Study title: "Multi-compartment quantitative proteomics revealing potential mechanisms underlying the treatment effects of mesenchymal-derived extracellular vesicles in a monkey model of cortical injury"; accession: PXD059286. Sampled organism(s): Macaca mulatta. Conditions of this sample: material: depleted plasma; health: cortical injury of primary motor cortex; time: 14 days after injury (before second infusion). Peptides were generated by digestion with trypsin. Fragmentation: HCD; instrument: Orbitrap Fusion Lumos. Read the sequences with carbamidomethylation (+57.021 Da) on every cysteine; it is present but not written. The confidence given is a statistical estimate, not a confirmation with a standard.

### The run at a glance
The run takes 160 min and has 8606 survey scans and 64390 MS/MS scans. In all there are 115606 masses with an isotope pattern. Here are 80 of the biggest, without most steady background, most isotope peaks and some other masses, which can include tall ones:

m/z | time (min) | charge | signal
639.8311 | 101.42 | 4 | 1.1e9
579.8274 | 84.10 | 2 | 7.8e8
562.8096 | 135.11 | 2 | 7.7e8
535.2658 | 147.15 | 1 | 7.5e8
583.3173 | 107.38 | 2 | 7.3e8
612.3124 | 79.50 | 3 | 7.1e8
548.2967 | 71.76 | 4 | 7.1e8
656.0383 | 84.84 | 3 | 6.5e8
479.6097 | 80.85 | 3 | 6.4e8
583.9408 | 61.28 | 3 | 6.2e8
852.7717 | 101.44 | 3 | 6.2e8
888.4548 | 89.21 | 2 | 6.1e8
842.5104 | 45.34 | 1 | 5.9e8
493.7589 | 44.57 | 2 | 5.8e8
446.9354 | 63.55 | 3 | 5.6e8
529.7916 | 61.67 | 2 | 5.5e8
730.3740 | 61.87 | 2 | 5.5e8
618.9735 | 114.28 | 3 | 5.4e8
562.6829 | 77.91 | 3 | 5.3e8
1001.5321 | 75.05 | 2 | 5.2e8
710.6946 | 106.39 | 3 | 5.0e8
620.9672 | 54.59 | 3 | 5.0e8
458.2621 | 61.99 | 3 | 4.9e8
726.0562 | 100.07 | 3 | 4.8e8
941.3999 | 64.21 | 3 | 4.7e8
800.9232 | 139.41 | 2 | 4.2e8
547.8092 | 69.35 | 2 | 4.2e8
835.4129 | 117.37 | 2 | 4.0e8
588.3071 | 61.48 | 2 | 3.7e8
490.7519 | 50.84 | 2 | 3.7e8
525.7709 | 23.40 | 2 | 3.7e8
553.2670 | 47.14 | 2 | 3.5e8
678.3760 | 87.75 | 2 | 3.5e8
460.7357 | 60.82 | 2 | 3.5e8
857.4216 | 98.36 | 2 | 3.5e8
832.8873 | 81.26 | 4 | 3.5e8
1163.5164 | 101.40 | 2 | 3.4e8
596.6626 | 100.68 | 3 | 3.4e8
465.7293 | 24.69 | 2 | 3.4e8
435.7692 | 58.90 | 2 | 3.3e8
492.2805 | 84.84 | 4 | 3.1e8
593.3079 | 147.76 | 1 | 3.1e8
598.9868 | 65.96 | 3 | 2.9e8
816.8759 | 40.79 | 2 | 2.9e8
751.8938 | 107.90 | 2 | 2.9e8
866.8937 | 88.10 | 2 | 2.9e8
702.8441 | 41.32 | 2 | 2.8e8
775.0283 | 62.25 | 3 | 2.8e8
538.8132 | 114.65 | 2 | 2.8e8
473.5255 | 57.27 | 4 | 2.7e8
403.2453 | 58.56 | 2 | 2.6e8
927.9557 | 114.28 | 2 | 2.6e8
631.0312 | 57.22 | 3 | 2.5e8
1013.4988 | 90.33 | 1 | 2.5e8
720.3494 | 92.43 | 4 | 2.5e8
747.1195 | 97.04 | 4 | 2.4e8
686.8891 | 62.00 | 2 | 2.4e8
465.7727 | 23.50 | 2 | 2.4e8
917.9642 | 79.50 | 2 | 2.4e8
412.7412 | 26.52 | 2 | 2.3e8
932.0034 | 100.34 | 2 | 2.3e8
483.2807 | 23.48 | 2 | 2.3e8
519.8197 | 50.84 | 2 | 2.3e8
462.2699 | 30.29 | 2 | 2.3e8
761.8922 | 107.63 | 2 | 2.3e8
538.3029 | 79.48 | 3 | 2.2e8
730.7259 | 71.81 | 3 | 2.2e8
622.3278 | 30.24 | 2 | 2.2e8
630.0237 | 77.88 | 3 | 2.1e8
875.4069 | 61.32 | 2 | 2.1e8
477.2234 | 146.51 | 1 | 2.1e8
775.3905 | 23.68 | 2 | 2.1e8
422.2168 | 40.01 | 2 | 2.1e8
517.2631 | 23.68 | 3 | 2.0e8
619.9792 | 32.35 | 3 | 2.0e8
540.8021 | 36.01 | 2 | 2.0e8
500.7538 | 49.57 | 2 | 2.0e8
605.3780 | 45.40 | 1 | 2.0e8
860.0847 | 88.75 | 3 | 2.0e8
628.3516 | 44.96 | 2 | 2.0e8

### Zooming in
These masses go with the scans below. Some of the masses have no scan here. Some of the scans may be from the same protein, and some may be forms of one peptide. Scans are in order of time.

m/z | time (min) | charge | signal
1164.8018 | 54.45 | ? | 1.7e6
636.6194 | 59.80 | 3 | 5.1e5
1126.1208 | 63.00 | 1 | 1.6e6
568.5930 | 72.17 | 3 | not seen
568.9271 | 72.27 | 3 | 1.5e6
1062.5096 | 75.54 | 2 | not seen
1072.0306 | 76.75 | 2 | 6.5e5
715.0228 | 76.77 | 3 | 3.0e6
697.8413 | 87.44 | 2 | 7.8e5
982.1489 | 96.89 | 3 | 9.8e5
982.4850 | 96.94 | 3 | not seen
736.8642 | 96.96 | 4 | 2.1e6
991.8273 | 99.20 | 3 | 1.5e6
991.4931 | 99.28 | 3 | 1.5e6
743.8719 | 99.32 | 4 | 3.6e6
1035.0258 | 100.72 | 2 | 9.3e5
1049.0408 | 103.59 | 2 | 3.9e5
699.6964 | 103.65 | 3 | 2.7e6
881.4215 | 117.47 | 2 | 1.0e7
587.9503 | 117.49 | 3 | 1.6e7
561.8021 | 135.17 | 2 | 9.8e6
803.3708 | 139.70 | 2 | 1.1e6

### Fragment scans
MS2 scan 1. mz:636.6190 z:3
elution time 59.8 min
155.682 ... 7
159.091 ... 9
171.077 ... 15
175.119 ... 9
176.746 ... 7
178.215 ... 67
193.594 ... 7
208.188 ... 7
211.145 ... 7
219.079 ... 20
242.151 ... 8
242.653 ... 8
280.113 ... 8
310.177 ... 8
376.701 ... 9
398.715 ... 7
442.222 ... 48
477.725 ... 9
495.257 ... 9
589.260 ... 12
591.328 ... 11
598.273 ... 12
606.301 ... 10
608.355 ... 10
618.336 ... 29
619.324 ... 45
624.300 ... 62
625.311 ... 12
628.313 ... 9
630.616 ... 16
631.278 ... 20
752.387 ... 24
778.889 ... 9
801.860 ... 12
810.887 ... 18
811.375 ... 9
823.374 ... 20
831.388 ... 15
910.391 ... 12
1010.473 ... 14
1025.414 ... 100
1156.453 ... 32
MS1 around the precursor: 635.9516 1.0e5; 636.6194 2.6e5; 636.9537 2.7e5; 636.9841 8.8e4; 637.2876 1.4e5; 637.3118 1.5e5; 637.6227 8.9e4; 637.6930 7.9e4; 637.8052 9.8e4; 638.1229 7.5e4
Likeliest peptide: DMWRAYSDMKEANYK [0.99]
From: Serum amyloid A protein (SAA2, F6V9P6)
Ions assigned: Imm-W (159.091); a2 (219.079); y2 (310.177); y6(2+) (376.701); y7(2+) (442.222); y4 (495.257); b4 (589.260); y14(3+) (598.273); y5 (624.300); precursor-H2O(3+) (630.616); y6 (752.387); y13(2+) (831.388); b7 (910.391); b8 (1025.414); b9 (1156.453)

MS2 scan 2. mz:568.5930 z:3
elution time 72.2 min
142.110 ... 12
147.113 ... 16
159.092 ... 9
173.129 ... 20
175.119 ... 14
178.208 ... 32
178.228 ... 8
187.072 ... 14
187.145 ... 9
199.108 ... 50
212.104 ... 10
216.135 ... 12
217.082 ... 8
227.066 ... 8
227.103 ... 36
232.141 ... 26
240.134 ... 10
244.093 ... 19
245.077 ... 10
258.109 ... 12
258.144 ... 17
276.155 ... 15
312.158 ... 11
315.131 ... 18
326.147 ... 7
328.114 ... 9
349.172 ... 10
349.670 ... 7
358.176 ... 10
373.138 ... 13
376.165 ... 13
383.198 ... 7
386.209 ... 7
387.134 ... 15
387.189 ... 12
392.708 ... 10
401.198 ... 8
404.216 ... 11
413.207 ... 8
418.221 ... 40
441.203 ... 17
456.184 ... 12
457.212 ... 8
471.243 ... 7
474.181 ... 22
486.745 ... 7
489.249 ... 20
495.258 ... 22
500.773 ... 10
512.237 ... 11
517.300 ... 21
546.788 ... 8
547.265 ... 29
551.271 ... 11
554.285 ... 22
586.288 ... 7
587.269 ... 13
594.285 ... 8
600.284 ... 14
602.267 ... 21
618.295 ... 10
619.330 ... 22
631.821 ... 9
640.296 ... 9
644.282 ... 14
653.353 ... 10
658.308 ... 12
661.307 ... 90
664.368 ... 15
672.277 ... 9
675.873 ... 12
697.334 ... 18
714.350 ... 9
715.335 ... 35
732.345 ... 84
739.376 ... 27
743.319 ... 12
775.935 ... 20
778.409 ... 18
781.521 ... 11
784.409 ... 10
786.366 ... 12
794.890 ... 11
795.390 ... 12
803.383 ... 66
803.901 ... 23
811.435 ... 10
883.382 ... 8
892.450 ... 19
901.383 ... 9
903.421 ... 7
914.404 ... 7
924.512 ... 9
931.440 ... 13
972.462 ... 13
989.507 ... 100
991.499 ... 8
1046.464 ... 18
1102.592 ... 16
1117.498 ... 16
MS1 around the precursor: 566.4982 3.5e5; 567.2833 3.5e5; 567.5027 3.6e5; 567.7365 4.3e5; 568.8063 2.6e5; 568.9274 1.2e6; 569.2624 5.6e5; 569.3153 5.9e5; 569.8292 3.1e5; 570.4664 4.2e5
Likeliest peptide: GAEDTLADQAANEWGR [0.99]
From: Serum amyloid A protein (SAA2, F6V9P6)
Ions assigned: Imm-W (159.092); y1 (175.119); y2 (232.141); b3 (258.109); int ADQ (315.131); b4 (373.138); y3-NH3 (401.198); y3 (418.221); y8-H2O(2+) (457.212); b5 (474.181); y4 (547.265); b6 (587.269); b7-H2O (640.296); y5-NH3 (644.282); b7 (658.308); y5 (661.307); y6 (732.345); y7-NH3 (786.366); y7 (803.383); b9-H2O (883.382); b9 (901.383); y8-NH3 (914.404); y8 (931.440); y9 (1046.464); y10 (1117.498)

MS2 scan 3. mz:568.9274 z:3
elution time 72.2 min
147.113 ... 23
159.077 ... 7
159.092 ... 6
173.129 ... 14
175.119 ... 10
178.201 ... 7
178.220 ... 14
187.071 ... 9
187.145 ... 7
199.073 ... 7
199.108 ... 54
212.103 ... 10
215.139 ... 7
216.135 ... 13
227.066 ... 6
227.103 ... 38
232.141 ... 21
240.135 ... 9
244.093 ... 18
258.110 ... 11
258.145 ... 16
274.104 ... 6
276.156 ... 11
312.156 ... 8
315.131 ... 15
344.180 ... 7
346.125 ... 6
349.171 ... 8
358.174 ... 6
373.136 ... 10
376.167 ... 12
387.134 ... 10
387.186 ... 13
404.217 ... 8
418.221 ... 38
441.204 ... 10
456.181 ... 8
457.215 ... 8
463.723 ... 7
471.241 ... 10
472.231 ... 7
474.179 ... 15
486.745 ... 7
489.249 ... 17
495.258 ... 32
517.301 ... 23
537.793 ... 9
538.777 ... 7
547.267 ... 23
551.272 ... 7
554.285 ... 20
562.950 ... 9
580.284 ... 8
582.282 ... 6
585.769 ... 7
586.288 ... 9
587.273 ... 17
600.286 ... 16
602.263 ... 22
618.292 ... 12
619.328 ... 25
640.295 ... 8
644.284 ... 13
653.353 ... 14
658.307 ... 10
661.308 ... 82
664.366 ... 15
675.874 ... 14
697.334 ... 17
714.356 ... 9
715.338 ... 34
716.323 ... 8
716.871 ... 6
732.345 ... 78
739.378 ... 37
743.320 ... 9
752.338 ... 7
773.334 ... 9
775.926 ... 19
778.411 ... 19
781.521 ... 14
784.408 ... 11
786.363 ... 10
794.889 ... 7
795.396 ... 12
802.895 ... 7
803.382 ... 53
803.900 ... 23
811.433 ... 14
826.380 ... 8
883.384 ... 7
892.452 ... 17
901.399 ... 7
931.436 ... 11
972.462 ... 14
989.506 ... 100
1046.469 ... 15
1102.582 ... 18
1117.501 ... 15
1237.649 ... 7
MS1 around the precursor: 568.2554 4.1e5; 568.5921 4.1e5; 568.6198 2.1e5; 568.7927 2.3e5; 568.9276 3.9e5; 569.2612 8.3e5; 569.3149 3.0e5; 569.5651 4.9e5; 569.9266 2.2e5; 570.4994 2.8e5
Likeliest peptide: GAEDTLADQAANEWGR with an M+1 precursor [0.99]
From: Serum amyloid A protein (SAA2, F6V9P6)
Ions assigned: Imm-W (159.092); y1 (175.119); y2 (232.141); b3 (258.110); int ADQ (315.131); int EDT (346.125); b4 (373.136); y3 (418.221); y8-H2O(2+) (457.215); y4 (547.267); b6 (587.273); b7-H2O (640.295); y5-NH3 (644.284); b7 (658.307); y5 (661.308); y6 (732.345); b8 (773.334); y7-NH3 (786.363); y7 (803.382); b9-H2O (883.384); b9 (901.399); y8 (931.436); y9 (1046.469); y10 (1117.501)

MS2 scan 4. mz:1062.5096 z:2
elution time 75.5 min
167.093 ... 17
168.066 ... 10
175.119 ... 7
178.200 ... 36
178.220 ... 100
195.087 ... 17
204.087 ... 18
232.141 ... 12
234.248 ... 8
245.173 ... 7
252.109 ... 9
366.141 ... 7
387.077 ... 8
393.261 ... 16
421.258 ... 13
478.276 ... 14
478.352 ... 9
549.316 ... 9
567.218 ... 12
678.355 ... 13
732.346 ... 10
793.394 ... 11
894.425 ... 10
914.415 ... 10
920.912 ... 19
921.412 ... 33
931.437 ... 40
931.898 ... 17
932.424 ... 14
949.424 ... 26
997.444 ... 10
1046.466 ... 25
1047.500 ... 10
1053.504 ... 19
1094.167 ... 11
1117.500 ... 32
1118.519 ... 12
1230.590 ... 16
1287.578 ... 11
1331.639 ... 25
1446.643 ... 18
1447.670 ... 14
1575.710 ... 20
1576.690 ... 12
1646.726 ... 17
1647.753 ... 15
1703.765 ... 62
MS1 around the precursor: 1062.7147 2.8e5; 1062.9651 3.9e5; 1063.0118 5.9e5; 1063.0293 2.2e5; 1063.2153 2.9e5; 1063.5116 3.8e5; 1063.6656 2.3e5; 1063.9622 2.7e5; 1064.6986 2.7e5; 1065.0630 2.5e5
Relative to scan 2, this peptide measures about 420.25 Da heavier. Shared peaks include scan 2's y1, y2, y6, y8, y9 and y10. Moved by the same mass: that scan's b3 to 678.355 (b7 here), b4 to 793.394 (b8 here), b5 to 894.425 (b9 here).
Likeliest peptide: LLGHGAEDTLADQAANEWGR [0.99]
From: Serum amyloid A protein (SAA2, F6V9P6)
Ions assigned: int GH-CO (167.093); y1 (175.119); int GH (195.087); y2 (232.141); int GHG (252.109); a4 (393.261); b4 (421.258); b5 (478.276); b6 (549.316); b7 (678.355); y6 (732.346); b8 (793.394); b9 (894.425); y8-NH3 (914.415); y17(2+) (920.912); y17(2+) 13C (921.412); y8 (931.437); y18(2+) (949.424); y19-NH3(2+) (997.444); y9 (1046.466); precursor-H2O(2+) (1053.504); y10 (1117.500); y11 (1230.590); y12 (1331.639); y13 (1446.643); y14 (1575.710); y15 (1646.726); y16 (1703.765)

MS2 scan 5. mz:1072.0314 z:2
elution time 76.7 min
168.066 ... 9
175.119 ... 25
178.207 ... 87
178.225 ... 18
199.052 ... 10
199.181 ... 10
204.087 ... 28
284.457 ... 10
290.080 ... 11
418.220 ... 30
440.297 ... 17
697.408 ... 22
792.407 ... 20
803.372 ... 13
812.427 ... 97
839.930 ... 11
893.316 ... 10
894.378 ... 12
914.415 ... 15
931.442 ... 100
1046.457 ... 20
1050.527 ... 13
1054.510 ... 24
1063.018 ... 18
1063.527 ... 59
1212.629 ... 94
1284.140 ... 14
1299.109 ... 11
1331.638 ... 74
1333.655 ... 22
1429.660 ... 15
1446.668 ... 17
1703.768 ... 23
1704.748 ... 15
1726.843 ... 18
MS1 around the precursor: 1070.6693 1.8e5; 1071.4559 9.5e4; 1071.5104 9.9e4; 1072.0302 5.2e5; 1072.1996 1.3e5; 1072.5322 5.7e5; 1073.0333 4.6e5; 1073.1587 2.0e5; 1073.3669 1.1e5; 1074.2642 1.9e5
Compared with scan 2, the neutral mass is about 439.29 Da heavier. Shared peaks include scan 2's y1, y3, y7, y8 and y9. Shifted by that mass: that scan's b3 to 697.408 (b7 here), b4 to 812.427 (b8 here).
Likeliest peptide: LLGRGAEDTLADQAANEWGR [0.90]
From: a variant or close relative of Serum amyloid A protein (SAA2, F6V9P6)
Ions assigned: y1 (175.119); a2 (199.181); y3 (418.220); b4 (440.297); b7 (697.408); y7 (803.372); b8 (812.427); y8-NH3 (914.415); y8 (931.442); y9 (1046.457); precursor-H2O(2+) (1063.018); precursor-NH3(2+) (1063.527); b12 (1212.629); y12 (1331.638); y13-NH3 (1429.660); y13 (1446.668); y16 (1703.768)

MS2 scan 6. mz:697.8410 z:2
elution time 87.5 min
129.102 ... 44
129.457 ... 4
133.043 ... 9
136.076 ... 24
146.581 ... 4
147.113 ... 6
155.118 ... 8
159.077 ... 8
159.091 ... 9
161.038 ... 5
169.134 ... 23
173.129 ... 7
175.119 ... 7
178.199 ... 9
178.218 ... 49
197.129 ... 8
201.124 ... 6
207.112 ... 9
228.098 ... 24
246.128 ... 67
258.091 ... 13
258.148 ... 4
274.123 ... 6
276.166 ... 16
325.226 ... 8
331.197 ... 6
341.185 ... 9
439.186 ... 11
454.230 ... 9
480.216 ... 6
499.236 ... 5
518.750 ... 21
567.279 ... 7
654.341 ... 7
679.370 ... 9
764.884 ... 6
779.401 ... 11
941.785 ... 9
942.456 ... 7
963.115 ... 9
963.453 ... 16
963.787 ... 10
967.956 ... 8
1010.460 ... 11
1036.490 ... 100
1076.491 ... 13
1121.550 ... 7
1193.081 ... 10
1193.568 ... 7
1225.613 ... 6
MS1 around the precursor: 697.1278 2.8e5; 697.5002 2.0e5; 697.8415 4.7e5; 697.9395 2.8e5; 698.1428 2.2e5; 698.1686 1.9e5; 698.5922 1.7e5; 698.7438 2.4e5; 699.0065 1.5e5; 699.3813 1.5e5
Likeliest peptide: SASIPCFLAGDTR [0.90]
From: Myeloperoxidase (EGK_08577, G7NHS0)
Ions assigned: Imm-C(cam) (133.043); b2 (159.077); y1 (175.119); b3-H2O (228.098); y2 (276.166); b4-H2O (341.185); y9(2+) (518.750); y7 (779.401); y9 (1036.490)

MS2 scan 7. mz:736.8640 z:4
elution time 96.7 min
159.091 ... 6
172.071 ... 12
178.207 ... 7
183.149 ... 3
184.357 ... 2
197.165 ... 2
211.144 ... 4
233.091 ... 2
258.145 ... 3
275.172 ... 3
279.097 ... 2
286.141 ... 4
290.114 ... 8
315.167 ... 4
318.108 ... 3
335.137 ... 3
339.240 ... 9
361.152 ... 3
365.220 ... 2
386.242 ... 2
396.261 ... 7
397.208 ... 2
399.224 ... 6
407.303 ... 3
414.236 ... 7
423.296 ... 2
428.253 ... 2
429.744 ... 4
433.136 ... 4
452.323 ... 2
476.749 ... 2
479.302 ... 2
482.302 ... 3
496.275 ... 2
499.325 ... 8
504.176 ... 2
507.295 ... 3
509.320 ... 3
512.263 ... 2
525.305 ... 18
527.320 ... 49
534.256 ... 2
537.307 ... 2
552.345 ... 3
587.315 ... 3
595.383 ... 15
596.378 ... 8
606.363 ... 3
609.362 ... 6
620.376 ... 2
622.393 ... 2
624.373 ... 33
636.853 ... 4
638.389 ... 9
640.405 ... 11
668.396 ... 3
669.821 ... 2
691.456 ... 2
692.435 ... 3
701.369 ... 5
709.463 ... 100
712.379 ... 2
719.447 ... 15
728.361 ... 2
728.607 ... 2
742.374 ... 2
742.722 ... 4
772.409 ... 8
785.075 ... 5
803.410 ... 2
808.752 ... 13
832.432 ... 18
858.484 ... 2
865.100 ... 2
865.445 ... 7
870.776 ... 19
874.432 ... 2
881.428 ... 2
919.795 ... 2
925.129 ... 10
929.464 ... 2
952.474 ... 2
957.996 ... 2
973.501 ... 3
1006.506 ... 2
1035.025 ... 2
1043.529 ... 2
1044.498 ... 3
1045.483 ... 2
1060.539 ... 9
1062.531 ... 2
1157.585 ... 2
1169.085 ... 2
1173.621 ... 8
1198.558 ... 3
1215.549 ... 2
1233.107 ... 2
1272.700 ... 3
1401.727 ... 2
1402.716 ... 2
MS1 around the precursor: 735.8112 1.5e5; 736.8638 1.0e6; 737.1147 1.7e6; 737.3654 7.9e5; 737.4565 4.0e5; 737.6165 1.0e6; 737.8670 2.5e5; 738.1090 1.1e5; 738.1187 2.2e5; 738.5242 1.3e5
Likeliest peptide: GNYDAAQRGPGGAWAAEVISDARENIQK [0.99]
From: a variant or close relative of Serum amyloid A protein (SAA2, F6V9P6)
Ions assigned: Imm-W (159.091); b2 (172.071); y2-NH3 (258.145); y2 (275.172); b3-NH3 (318.108); b3 (335.137); y7(2+) (429.744); b4-NH3 (433.136); b5-NH3 (504.176); y10(2+) (587.315); y11(2+) (636.853); y12(2+) (701.369); y21(3+) (742.374); y14(2+) (772.409); y22(3+) (785.075); y23(3+) (808.752); y24(3+) (832.432); y7 (858.484); y15(2+) (865.445); y25(3+) (870.776); y26(3+) (925.129); y17(2+) (929.464); y18(2+) (957.996); y8 (973.501); y19(2+) (1006.506); y20(2+) (1035.025); y9-NH3 (1043.529); y9 (1060.539); y10 (1173.621); b13 (1215.549); y11 (1272.700); y12 (1401.727)

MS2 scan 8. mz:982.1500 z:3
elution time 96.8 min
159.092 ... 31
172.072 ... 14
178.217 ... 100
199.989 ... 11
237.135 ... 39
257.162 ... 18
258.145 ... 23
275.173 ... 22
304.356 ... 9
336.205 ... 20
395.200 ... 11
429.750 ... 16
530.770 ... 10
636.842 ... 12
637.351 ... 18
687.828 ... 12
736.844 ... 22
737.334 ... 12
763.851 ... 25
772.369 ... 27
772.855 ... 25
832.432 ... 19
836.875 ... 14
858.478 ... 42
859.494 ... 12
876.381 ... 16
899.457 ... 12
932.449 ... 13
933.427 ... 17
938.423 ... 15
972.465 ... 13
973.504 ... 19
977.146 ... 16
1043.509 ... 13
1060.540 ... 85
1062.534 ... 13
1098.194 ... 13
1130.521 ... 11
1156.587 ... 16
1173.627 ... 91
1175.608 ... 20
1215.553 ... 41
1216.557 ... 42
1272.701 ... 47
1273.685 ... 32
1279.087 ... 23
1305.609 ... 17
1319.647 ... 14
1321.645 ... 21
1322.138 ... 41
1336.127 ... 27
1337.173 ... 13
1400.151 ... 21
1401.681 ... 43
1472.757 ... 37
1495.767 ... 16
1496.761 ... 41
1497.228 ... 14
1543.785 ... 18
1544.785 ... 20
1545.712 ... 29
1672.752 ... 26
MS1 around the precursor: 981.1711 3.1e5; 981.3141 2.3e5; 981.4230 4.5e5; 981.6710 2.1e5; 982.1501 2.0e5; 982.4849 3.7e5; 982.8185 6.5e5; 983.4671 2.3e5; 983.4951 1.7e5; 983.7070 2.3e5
The same neutral mass as scan 7, at another charge and at about the same time. Shared peaks include scan 7's y2, y7, y7(2+), y8, y9, y10, y11 and y11(2+).
Likeliest peptide: GNYDAAQRGPGGAWAAEVISDARENIQK [0.99]
From: a variant or close relative of Serum amyloid A protein (SAA2, F6V9P6)
Ions assigned: Imm-W (159.092); b2 (172.072); y2-H2O (257.162); y2-NH3 (258.145); y2 (275.173); y7(2+) (429.750); y9(2+) (530.770); y11(2+) (636.842); b15(2+) (736.844); b16-NH3(2+) (763.851); b16(2+) (772.369); b17(2+) (836.875); y7 (858.478); b8 (876.381); b9 (933.427); y8 (973.504); y9-NH3 (1043.509); y9 (1060.540); y10-NH3 (1156.587); y10 (1173.627); b13 (1215.553); b13 13C (1216.557); y11 (1272.701); b25(2+) (1279.087); y13 (1472.757); y14 (1543.785); y14 13C (1544.785); b17 (1672.752)

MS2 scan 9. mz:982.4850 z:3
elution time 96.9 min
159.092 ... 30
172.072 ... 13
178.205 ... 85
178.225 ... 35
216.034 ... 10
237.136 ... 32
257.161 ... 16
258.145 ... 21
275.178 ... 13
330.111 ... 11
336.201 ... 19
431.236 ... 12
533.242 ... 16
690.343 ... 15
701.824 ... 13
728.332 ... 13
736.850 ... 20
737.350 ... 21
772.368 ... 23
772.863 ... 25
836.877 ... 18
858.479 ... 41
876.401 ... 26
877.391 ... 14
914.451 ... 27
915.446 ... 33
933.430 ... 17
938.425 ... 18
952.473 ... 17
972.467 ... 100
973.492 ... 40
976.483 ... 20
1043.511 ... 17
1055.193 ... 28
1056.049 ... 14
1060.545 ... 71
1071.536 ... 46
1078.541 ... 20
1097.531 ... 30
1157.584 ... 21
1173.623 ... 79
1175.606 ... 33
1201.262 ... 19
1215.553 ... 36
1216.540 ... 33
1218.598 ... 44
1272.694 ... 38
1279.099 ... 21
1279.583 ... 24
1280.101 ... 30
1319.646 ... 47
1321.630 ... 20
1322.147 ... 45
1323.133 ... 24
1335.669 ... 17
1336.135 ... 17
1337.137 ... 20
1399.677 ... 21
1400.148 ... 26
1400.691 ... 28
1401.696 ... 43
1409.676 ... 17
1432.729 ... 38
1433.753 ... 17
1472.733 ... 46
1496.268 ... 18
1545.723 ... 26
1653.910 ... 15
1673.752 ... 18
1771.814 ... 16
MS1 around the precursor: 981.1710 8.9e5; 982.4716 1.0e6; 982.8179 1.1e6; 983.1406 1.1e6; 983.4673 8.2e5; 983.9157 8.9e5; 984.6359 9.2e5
Likeliest peptide: GNYDAAQRGPGGAWAAEVISDARENIQK with an M+1 precursor [0.90]
From: a variant or close relative of Serum amyloid A protein (SAA2, F6V9P6)
Ions assigned: Imm-W (159.092); b2 (172.072); y2-H2O (257.161); y2-NH3 (258.145); b15-NH3(2+) (728.332); b15(2+) (736.850); b15(2+) 13C (737.350); b16(2+) (772.368); b16(2+) 13C (772.863); b17(2+) (836.877); y7 (858.479); b8 (876.401); b18-H2O(2+) (877.391); b9 (933.430); y8 (973.492); precursor-NH3(3+) (976.483); y9-NH3 (1043.511); y9 (1060.545); y10 (1173.623); b13 (1215.553); y11 (1272.694); b25(2+) (1279.099); b27(2+) (1399.677); precursor(2+) (1472.733); b18 (1771.814)

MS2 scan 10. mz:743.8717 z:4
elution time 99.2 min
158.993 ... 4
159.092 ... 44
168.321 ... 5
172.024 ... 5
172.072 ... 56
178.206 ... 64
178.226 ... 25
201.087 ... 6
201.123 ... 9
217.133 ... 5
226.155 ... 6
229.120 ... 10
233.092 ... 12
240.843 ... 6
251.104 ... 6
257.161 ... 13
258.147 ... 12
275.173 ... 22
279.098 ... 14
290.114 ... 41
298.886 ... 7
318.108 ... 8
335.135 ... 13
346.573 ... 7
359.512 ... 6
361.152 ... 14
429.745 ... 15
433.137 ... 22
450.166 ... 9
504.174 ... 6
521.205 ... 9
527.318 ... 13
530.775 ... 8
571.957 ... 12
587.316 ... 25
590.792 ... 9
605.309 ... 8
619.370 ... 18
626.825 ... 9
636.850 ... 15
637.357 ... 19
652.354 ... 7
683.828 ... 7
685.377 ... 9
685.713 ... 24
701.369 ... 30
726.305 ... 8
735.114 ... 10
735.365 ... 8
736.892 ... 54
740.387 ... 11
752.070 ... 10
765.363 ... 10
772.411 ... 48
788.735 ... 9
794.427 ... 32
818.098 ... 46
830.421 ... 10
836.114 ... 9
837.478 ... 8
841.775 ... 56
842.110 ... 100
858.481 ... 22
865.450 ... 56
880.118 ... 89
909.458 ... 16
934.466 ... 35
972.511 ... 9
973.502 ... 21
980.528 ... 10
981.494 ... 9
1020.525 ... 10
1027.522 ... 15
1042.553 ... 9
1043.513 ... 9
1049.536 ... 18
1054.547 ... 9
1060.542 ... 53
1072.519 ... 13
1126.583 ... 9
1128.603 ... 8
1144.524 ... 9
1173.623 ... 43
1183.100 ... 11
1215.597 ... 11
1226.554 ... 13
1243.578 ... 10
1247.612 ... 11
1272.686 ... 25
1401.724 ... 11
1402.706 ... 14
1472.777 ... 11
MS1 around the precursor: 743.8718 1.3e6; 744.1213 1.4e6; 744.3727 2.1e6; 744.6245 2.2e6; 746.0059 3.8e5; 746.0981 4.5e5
Likeliest peptide: GNYDAAQRGPGGVWAAEVISDARENIQK [0.99]
From: Serum amyloid A protein (SAA2, F6V9P6)
Ions assigned: Imm-W (159.092); b2 (172.072); int AE (201.087); int IS (201.123); int EV (229.120); int YD-CO (251.104); y2-H2O (257.161); y2-NH3 (258.147); y2 (275.173); int YD (279.098); b3-NH3 (318.108); b3 (335.135); y7(2+) (429.745); b4-NH3 (433.137); b4 (450.166); b5-NH3 (504.174); b5 (521.205); y9(2+) (530.775); y10(2+) (587.316); y11(2+) (636.850); y11(2+) 13C (637.357); y12(2+) (701.369); y13(2+) (736.892); y14(2+) (772.411); y22(3+) (794.427); y23(3+) (818.098); y24(3+) (841.775); y24(3+) 13C (842.110); y7 (858.481); y15(2+) (865.450); y25(3+) (880.118); y26(3+) (934.466); y8 (973.502); y19(2+) (1020.525); y9-NH3 (1043.513); y9 (1060.542); b12 (1144.524); y10 (1173.623); a13 (1215.597); b13-NH3 (1226.554); b13 (1243.578); y11 (1272.686); y12 (1401.724); y13 (1472.777)

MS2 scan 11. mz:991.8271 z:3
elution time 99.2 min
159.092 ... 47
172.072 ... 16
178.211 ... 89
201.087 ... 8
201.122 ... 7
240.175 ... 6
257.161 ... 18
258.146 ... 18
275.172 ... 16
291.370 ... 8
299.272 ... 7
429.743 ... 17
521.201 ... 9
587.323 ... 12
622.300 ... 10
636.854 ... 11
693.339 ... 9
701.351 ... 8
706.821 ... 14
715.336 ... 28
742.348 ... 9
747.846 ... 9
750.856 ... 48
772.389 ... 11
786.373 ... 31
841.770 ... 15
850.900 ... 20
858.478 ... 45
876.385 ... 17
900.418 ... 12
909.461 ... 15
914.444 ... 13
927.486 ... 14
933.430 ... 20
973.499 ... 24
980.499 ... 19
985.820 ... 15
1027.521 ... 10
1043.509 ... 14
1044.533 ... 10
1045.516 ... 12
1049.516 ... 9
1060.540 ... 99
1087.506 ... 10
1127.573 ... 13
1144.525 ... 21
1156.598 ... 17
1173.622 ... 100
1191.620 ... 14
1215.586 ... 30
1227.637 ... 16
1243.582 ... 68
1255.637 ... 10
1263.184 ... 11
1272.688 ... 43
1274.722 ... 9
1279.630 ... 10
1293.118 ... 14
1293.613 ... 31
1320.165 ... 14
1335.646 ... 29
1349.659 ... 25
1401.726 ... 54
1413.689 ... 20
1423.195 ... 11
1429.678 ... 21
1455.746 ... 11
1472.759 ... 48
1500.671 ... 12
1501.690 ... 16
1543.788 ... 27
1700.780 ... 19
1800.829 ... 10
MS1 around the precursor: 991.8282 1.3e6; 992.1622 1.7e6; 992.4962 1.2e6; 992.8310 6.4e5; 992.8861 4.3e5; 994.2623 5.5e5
Likeliest peptide: GNYDAAQRGPGGVWAAEVISDARENIQK with an M+1 precursor [0.99]
From: Serum amyloid A protein (SAA2, F6V9P6)
Ions assigned: Imm-W (159.092); b2 (172.072); int AE (201.087); int IS (201.122); y2-H2O (257.161); y2-NH3 (258.146); y2 (275.172); y7(2+) (429.743); b5 (521.201); y10(2+) (587.323); b13(2+) (622.300); y11(2+) (636.854); b14-NH3(2+) (706.821); b14(2+) (715.336); b15-NH3(2+) (742.348); b15(2+) (750.856); b16(2+) (786.373); b17(2+) (850.900); y7 (858.478); b8 (876.385); b18(2+) (900.418); b9 (933.430); y8 (973.499); precursor-NH3(3+) (985.820); y9-NH3 (1043.509); y9 (1060.540); b11 (1087.506); b12 (1144.525); y10-NH3 (1156.598); y10 (1173.622); a13 (1215.586); b13 (1243.582); y11 (1272.688); b25(2+) (1293.118); b25(2+) 13C (1293.613); b26(2+) (1349.659); y12 (1401.726); b27(2+) (1413.689); b14 (1429.678); y13-NH3 (1455.746); y13 (1472.759); b15 (1500.671); y14 (1543.788); b17 (1700.780)

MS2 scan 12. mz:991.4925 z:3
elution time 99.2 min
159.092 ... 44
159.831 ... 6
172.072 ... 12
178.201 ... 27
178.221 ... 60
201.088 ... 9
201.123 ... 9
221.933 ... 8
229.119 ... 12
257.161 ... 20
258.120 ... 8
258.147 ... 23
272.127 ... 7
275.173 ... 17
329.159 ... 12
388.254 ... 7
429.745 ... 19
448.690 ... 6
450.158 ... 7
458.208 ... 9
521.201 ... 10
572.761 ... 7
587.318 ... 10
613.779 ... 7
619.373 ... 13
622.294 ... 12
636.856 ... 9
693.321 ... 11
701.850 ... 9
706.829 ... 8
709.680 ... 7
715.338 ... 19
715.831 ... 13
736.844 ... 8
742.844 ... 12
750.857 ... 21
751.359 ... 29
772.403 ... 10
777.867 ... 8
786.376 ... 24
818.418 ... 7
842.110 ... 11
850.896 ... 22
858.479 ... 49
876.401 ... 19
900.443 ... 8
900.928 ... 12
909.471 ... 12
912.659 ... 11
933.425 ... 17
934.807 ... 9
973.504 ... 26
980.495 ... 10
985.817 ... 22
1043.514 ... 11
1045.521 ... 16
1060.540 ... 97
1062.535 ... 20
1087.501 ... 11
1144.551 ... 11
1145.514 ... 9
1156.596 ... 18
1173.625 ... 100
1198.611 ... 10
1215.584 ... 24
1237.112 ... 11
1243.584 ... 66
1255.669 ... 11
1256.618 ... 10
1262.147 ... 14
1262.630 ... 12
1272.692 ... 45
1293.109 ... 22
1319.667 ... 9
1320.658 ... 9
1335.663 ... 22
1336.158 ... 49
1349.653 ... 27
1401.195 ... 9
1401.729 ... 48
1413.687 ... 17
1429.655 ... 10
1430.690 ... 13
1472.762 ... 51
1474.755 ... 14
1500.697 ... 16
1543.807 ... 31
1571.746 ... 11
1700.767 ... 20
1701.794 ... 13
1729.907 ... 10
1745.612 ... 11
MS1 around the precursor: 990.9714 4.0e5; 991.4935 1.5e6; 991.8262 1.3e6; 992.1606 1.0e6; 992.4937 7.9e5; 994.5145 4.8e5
Same neutral mass as scan 10, at another charge and at about the same time. Shared peaks include scan 10's y9, y10, y10(2+), y11, y11(2+), y12, y13 and y14(2+).
Likeliest peptide: GNYDAAQRGPGGVWAAEVISDARENIQK [0.99]
From: Serum amyloid A protein (SAA2, F6V9P6)
Ions assigned: Imm-W (159.092); b2 (172.072); int AE (201.088); int IS (201.123); int EV (229.119); y2-H2O (257.161); y2-NH3 (258.147); int AAE (272.127); y2 (275.173); int WAA (329.159); y3 (388.254); y7(2+) (429.745); b4 (450.158); b9-H2O(2+) (458.208); b5 (521.201); b12(2+) (572.761); y10(2+) (587.318); b13-NH3(2+) (613.779); b13(2+) (622.294); y11(2+) (636.856); b14-NH3(2+) (706.829); b14(2+) (715.338); b15(2+) (750.857); b15(2+) 13C (751.359); y14(2+) (772.403); b16-NH3(2+) (777.867); b16(2+) (786.376); b17(2+) (850.896); y7 (858.479); b8 (876.401); b18(2+) (900.443); b9 (933.425); y8 (973.504); precursor-NH3(3+) (985.817); y9-NH3 (1043.514); y9 (1060.540); b11 (1087.501); y10-NH3 (1156.596); y10 (1173.625); a13 (1215.584); b13 (1243.584); y11-NH3 (1255.669); y24(2+) (1262.147); y11 (1272.692); b25(2+) (1293.109); y25(2+) (1319.667); b26(2+) (1349.653); y26(2+) (1401.195); y12 (1401.729); b27(2+) (1413.687); b14 (1429.655); y13 (1472.762); b15 (1500.697); y14 (1543.807); b16 (1571.746); b17 (1700.767); y15 (1729.907)

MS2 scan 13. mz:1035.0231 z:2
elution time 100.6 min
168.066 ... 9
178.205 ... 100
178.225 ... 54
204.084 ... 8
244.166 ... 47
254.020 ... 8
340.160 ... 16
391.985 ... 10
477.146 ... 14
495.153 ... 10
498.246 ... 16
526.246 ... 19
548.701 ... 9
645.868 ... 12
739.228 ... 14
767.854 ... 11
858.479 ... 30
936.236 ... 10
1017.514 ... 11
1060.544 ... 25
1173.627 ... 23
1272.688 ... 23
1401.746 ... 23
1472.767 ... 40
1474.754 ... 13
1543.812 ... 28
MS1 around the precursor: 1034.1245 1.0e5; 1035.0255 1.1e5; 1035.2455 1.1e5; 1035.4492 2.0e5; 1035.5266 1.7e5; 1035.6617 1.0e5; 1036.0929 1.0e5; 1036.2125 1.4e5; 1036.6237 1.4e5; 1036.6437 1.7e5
Against scan 7, this peptide measures about 875.40 Da lighter. Recurring here: that scan's y7, y9, y10, y11 and y12. Moved by the same mass: scan 7's b13 to 340.160 (b5 here).
Likeliest peptide: GPGGAWAAEVISDARENIQK [0.90]
From: a variant or close relative of Serum amyloid A protein (SAA2, F6V9P6)
Ions assigned: b5 (340.160); a6 (498.246); b6 (526.246); y7 (858.479); y9 (1060.544); y10 (1173.627); y11 (1272.688); y12 (1401.746); y13 (1472.767); y14 (1543.812)

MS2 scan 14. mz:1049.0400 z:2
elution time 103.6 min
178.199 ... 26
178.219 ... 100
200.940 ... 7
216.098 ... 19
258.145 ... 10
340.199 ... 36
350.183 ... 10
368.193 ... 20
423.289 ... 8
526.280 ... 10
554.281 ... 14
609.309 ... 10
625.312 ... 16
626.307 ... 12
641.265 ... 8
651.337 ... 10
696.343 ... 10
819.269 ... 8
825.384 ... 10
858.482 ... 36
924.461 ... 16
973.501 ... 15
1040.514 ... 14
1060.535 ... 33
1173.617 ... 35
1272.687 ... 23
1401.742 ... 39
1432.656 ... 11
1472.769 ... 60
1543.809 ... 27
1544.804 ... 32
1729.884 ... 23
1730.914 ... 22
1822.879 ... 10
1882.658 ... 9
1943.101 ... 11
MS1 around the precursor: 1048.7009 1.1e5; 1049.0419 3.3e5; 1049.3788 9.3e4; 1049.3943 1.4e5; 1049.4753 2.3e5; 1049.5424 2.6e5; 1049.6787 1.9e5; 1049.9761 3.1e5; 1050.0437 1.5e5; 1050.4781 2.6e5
Relative to scan 12, the neutral mass is about 875.39 Da lighter. Recurring here: scan 12's y8, y9, y10, y11, y12, y13, y14 and y15. Shifted by that mass: that scan's b13 to 368.193 (b5 here), b15 to 625.312 (b7 here), b16 to 696.343 (b8 here), b17 to 825.384 (b9 here).
Likeliest peptide: GPGGVWAAEVISDARENIQK [0.99]
From: Serum amyloid A protein (SAA2, F6V9P6)
Ions assigned: y2-NH3 (258.145); a5 (340.199); b5-H2O (350.183); b5 (368.193); a6 (526.280); b6 (554.281); b7 (625.312); b8 (696.343); b9 (825.384); y7 (858.482); b10 (924.461); y8 (973.501); precursor-NH3(2+) (1040.514); y9 (1060.535); y10 (1173.617); y11 (1272.687); y12 (1401.742); y13 (1472.769); y14 (1543.809); y14 13C (1544.804); y15 (1729.884); b18 (1822.879)

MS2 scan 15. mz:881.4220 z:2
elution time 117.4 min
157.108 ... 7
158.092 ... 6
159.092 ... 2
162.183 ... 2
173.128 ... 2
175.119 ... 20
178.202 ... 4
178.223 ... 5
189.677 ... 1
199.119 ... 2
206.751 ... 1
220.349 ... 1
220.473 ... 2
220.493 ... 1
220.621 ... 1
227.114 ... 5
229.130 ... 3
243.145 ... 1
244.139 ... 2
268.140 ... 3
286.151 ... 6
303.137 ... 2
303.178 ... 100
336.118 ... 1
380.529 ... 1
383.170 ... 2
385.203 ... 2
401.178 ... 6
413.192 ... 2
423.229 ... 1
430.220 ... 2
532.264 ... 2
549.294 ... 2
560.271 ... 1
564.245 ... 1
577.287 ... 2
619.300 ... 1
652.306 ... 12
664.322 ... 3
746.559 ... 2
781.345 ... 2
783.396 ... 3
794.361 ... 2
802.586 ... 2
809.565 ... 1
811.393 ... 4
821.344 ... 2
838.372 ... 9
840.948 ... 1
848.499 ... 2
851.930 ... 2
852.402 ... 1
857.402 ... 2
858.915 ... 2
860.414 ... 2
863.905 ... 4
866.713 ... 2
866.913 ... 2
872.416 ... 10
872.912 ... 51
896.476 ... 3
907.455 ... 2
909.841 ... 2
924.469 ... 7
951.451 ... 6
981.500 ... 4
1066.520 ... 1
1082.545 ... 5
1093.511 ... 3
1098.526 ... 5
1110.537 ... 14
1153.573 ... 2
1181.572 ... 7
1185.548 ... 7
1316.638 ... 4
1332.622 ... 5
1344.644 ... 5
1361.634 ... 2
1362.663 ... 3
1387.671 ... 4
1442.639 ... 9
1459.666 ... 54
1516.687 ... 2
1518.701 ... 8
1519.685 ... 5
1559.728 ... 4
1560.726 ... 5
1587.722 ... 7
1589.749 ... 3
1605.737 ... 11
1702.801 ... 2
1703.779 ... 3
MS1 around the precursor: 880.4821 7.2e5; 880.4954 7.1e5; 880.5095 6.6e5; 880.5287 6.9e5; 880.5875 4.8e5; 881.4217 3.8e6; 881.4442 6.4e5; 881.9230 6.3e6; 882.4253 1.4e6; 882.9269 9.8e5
Likeliest peptide: RSWFSFLGEAYDGAR [0.99]
From: Serum amyloid A protein (SAA2, F6V9P6)
Ions assigned: y1-H2O (157.108); y1-NH3 (158.092); Imm-W (159.092); y1 (175.119); b2-NH3 (227.114); y2-NH3 (229.130); b2 (244.139); y3-NH3 (286.151); y3 (303.178); int YDG (336.118); y4-NH3 (401.178); b3-NH3 (413.192); b3 (430.220); a4 (549.294); y5-NH3 (564.245); b4 (577.287); y6 (652.306); b5 (664.322); y7 (781.345); a6 (783.396); b14(2+) (794.361); b6 (811.393); y8-NH3 (821.344); y8 (838.372); precursor-H2O(2+) (872.416); precursor-NH3(2+) (872.912); a7 (896.476); b7-NH3 (907.455); b7 (924.469); y9 (951.451); b8 (981.500); a9 (1082.545); b9-NH3 (1093.511); y10 (1098.526); b9 (1110.537); a10 (1153.573); b10 (1181.572); y11 (1185.548); a11 (1316.638); y12 (1332.622); b11 (1344.644); b12-NH3 (1442.639); b12 (1459.666); b13 (1516.687); y13 (1518.701); a14 (1559.728); a14 13C (1560.726); b14 (1587.722); y14 (1605.737)

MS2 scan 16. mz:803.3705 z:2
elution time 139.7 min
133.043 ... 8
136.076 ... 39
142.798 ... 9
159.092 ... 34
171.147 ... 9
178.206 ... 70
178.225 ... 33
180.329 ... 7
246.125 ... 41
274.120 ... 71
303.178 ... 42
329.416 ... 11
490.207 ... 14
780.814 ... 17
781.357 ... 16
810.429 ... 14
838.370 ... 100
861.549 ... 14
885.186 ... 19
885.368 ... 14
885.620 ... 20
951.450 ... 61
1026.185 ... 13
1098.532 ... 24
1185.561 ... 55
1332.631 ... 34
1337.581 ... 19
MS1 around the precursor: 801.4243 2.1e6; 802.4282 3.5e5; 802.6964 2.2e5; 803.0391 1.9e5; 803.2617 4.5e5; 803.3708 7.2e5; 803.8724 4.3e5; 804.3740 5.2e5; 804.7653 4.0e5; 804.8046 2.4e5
Against scan 15, this peptide measures about 156.10 Da lighter. Shared peaks include that scan's y3, y7, y8, y9, y10, y11 and y12. Shifted by that mass: that scan's b3 to 274.120 (b2 here).
Likeliest peptide: SWFSFLGEAYDGAR [0.99]
From: Serum amyloid A protein (SAA2, F6V9P6)
Ions assigned: Imm-Y (136.076); Imm-W (159.092); a2 (246.125); b2 (274.120); y3 (303.178); b4-H2O (490.207); y7 (781.357); y8 (838.370); y9 (951.450); y10 (1098.532); y11 (1185.561); y12 (1332.631)

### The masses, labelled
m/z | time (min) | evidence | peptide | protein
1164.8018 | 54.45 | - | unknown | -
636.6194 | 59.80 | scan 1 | DMWRAYSDMKEANYK | SAA2
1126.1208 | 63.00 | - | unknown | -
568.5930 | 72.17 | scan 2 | GAEDTLADQAANEWGR | SAA2
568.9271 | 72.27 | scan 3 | GAEDTLADQAANEWGR with an M+1 precursor | SAA2
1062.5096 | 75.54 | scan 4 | LLGHGAEDTLADQAANEWGR | SAA2
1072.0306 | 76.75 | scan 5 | LLGRGAEDTLADQAANEWGR | a variant or close relative of SAA2
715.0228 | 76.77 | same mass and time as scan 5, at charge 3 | LLGRGAEDTLADQAANEWGR | a variant or close relative of SAA2
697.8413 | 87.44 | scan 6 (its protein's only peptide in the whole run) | SASIPCFLAGDTR | Myeloperoxidase (G7NHS0) (rests on one peptide)
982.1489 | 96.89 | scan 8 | GNYDAAQRGPGGAWAAEVISDARENIQK | a variant or close relative of SAA2
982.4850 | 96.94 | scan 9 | GNYDAAQRGPGGAWAAEVISDARENIQK with an M+1 precursor | a variant or close relative of SAA2
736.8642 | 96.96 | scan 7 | GNYDAAQRGPGGAWAAEVISDARENIQK | a variant or close relative of SAA2
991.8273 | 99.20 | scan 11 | GNYDAAQRGPGGVWAAEVISDARENIQK with an M+1 precursor | SAA2
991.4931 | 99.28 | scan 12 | GNYDAAQRGPGGVWAAEVISDARENIQK | SAA2
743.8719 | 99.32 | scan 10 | GNYDAAQRGPGGVWAAEVISDARENIQK | SAA2
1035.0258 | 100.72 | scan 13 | GPGGAWAAEVISDARENIQK | a variant or close relative of SAA2
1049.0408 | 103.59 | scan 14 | GPGGVWAAEVISDARENIQK | SAA2
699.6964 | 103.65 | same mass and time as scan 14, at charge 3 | GPGGVWAAEVISDARENIQK | SAA2
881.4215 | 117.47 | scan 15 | RSWFSFLGEAYDGAR | SAA2
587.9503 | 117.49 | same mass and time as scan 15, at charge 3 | RSWFSFLGEAYDGAR | SAA2
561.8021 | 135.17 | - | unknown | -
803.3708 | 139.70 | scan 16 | SWFSFLGEAYDGAR | SAA2

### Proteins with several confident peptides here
- Scans 1, 2, 3, 4, 5, 7, 8, 9, 10, 11, 12, 13, 14, 15 and 16: 10 peptides of Serum amyloid A protein (SAA2, F6V9P6) or of its close relatives.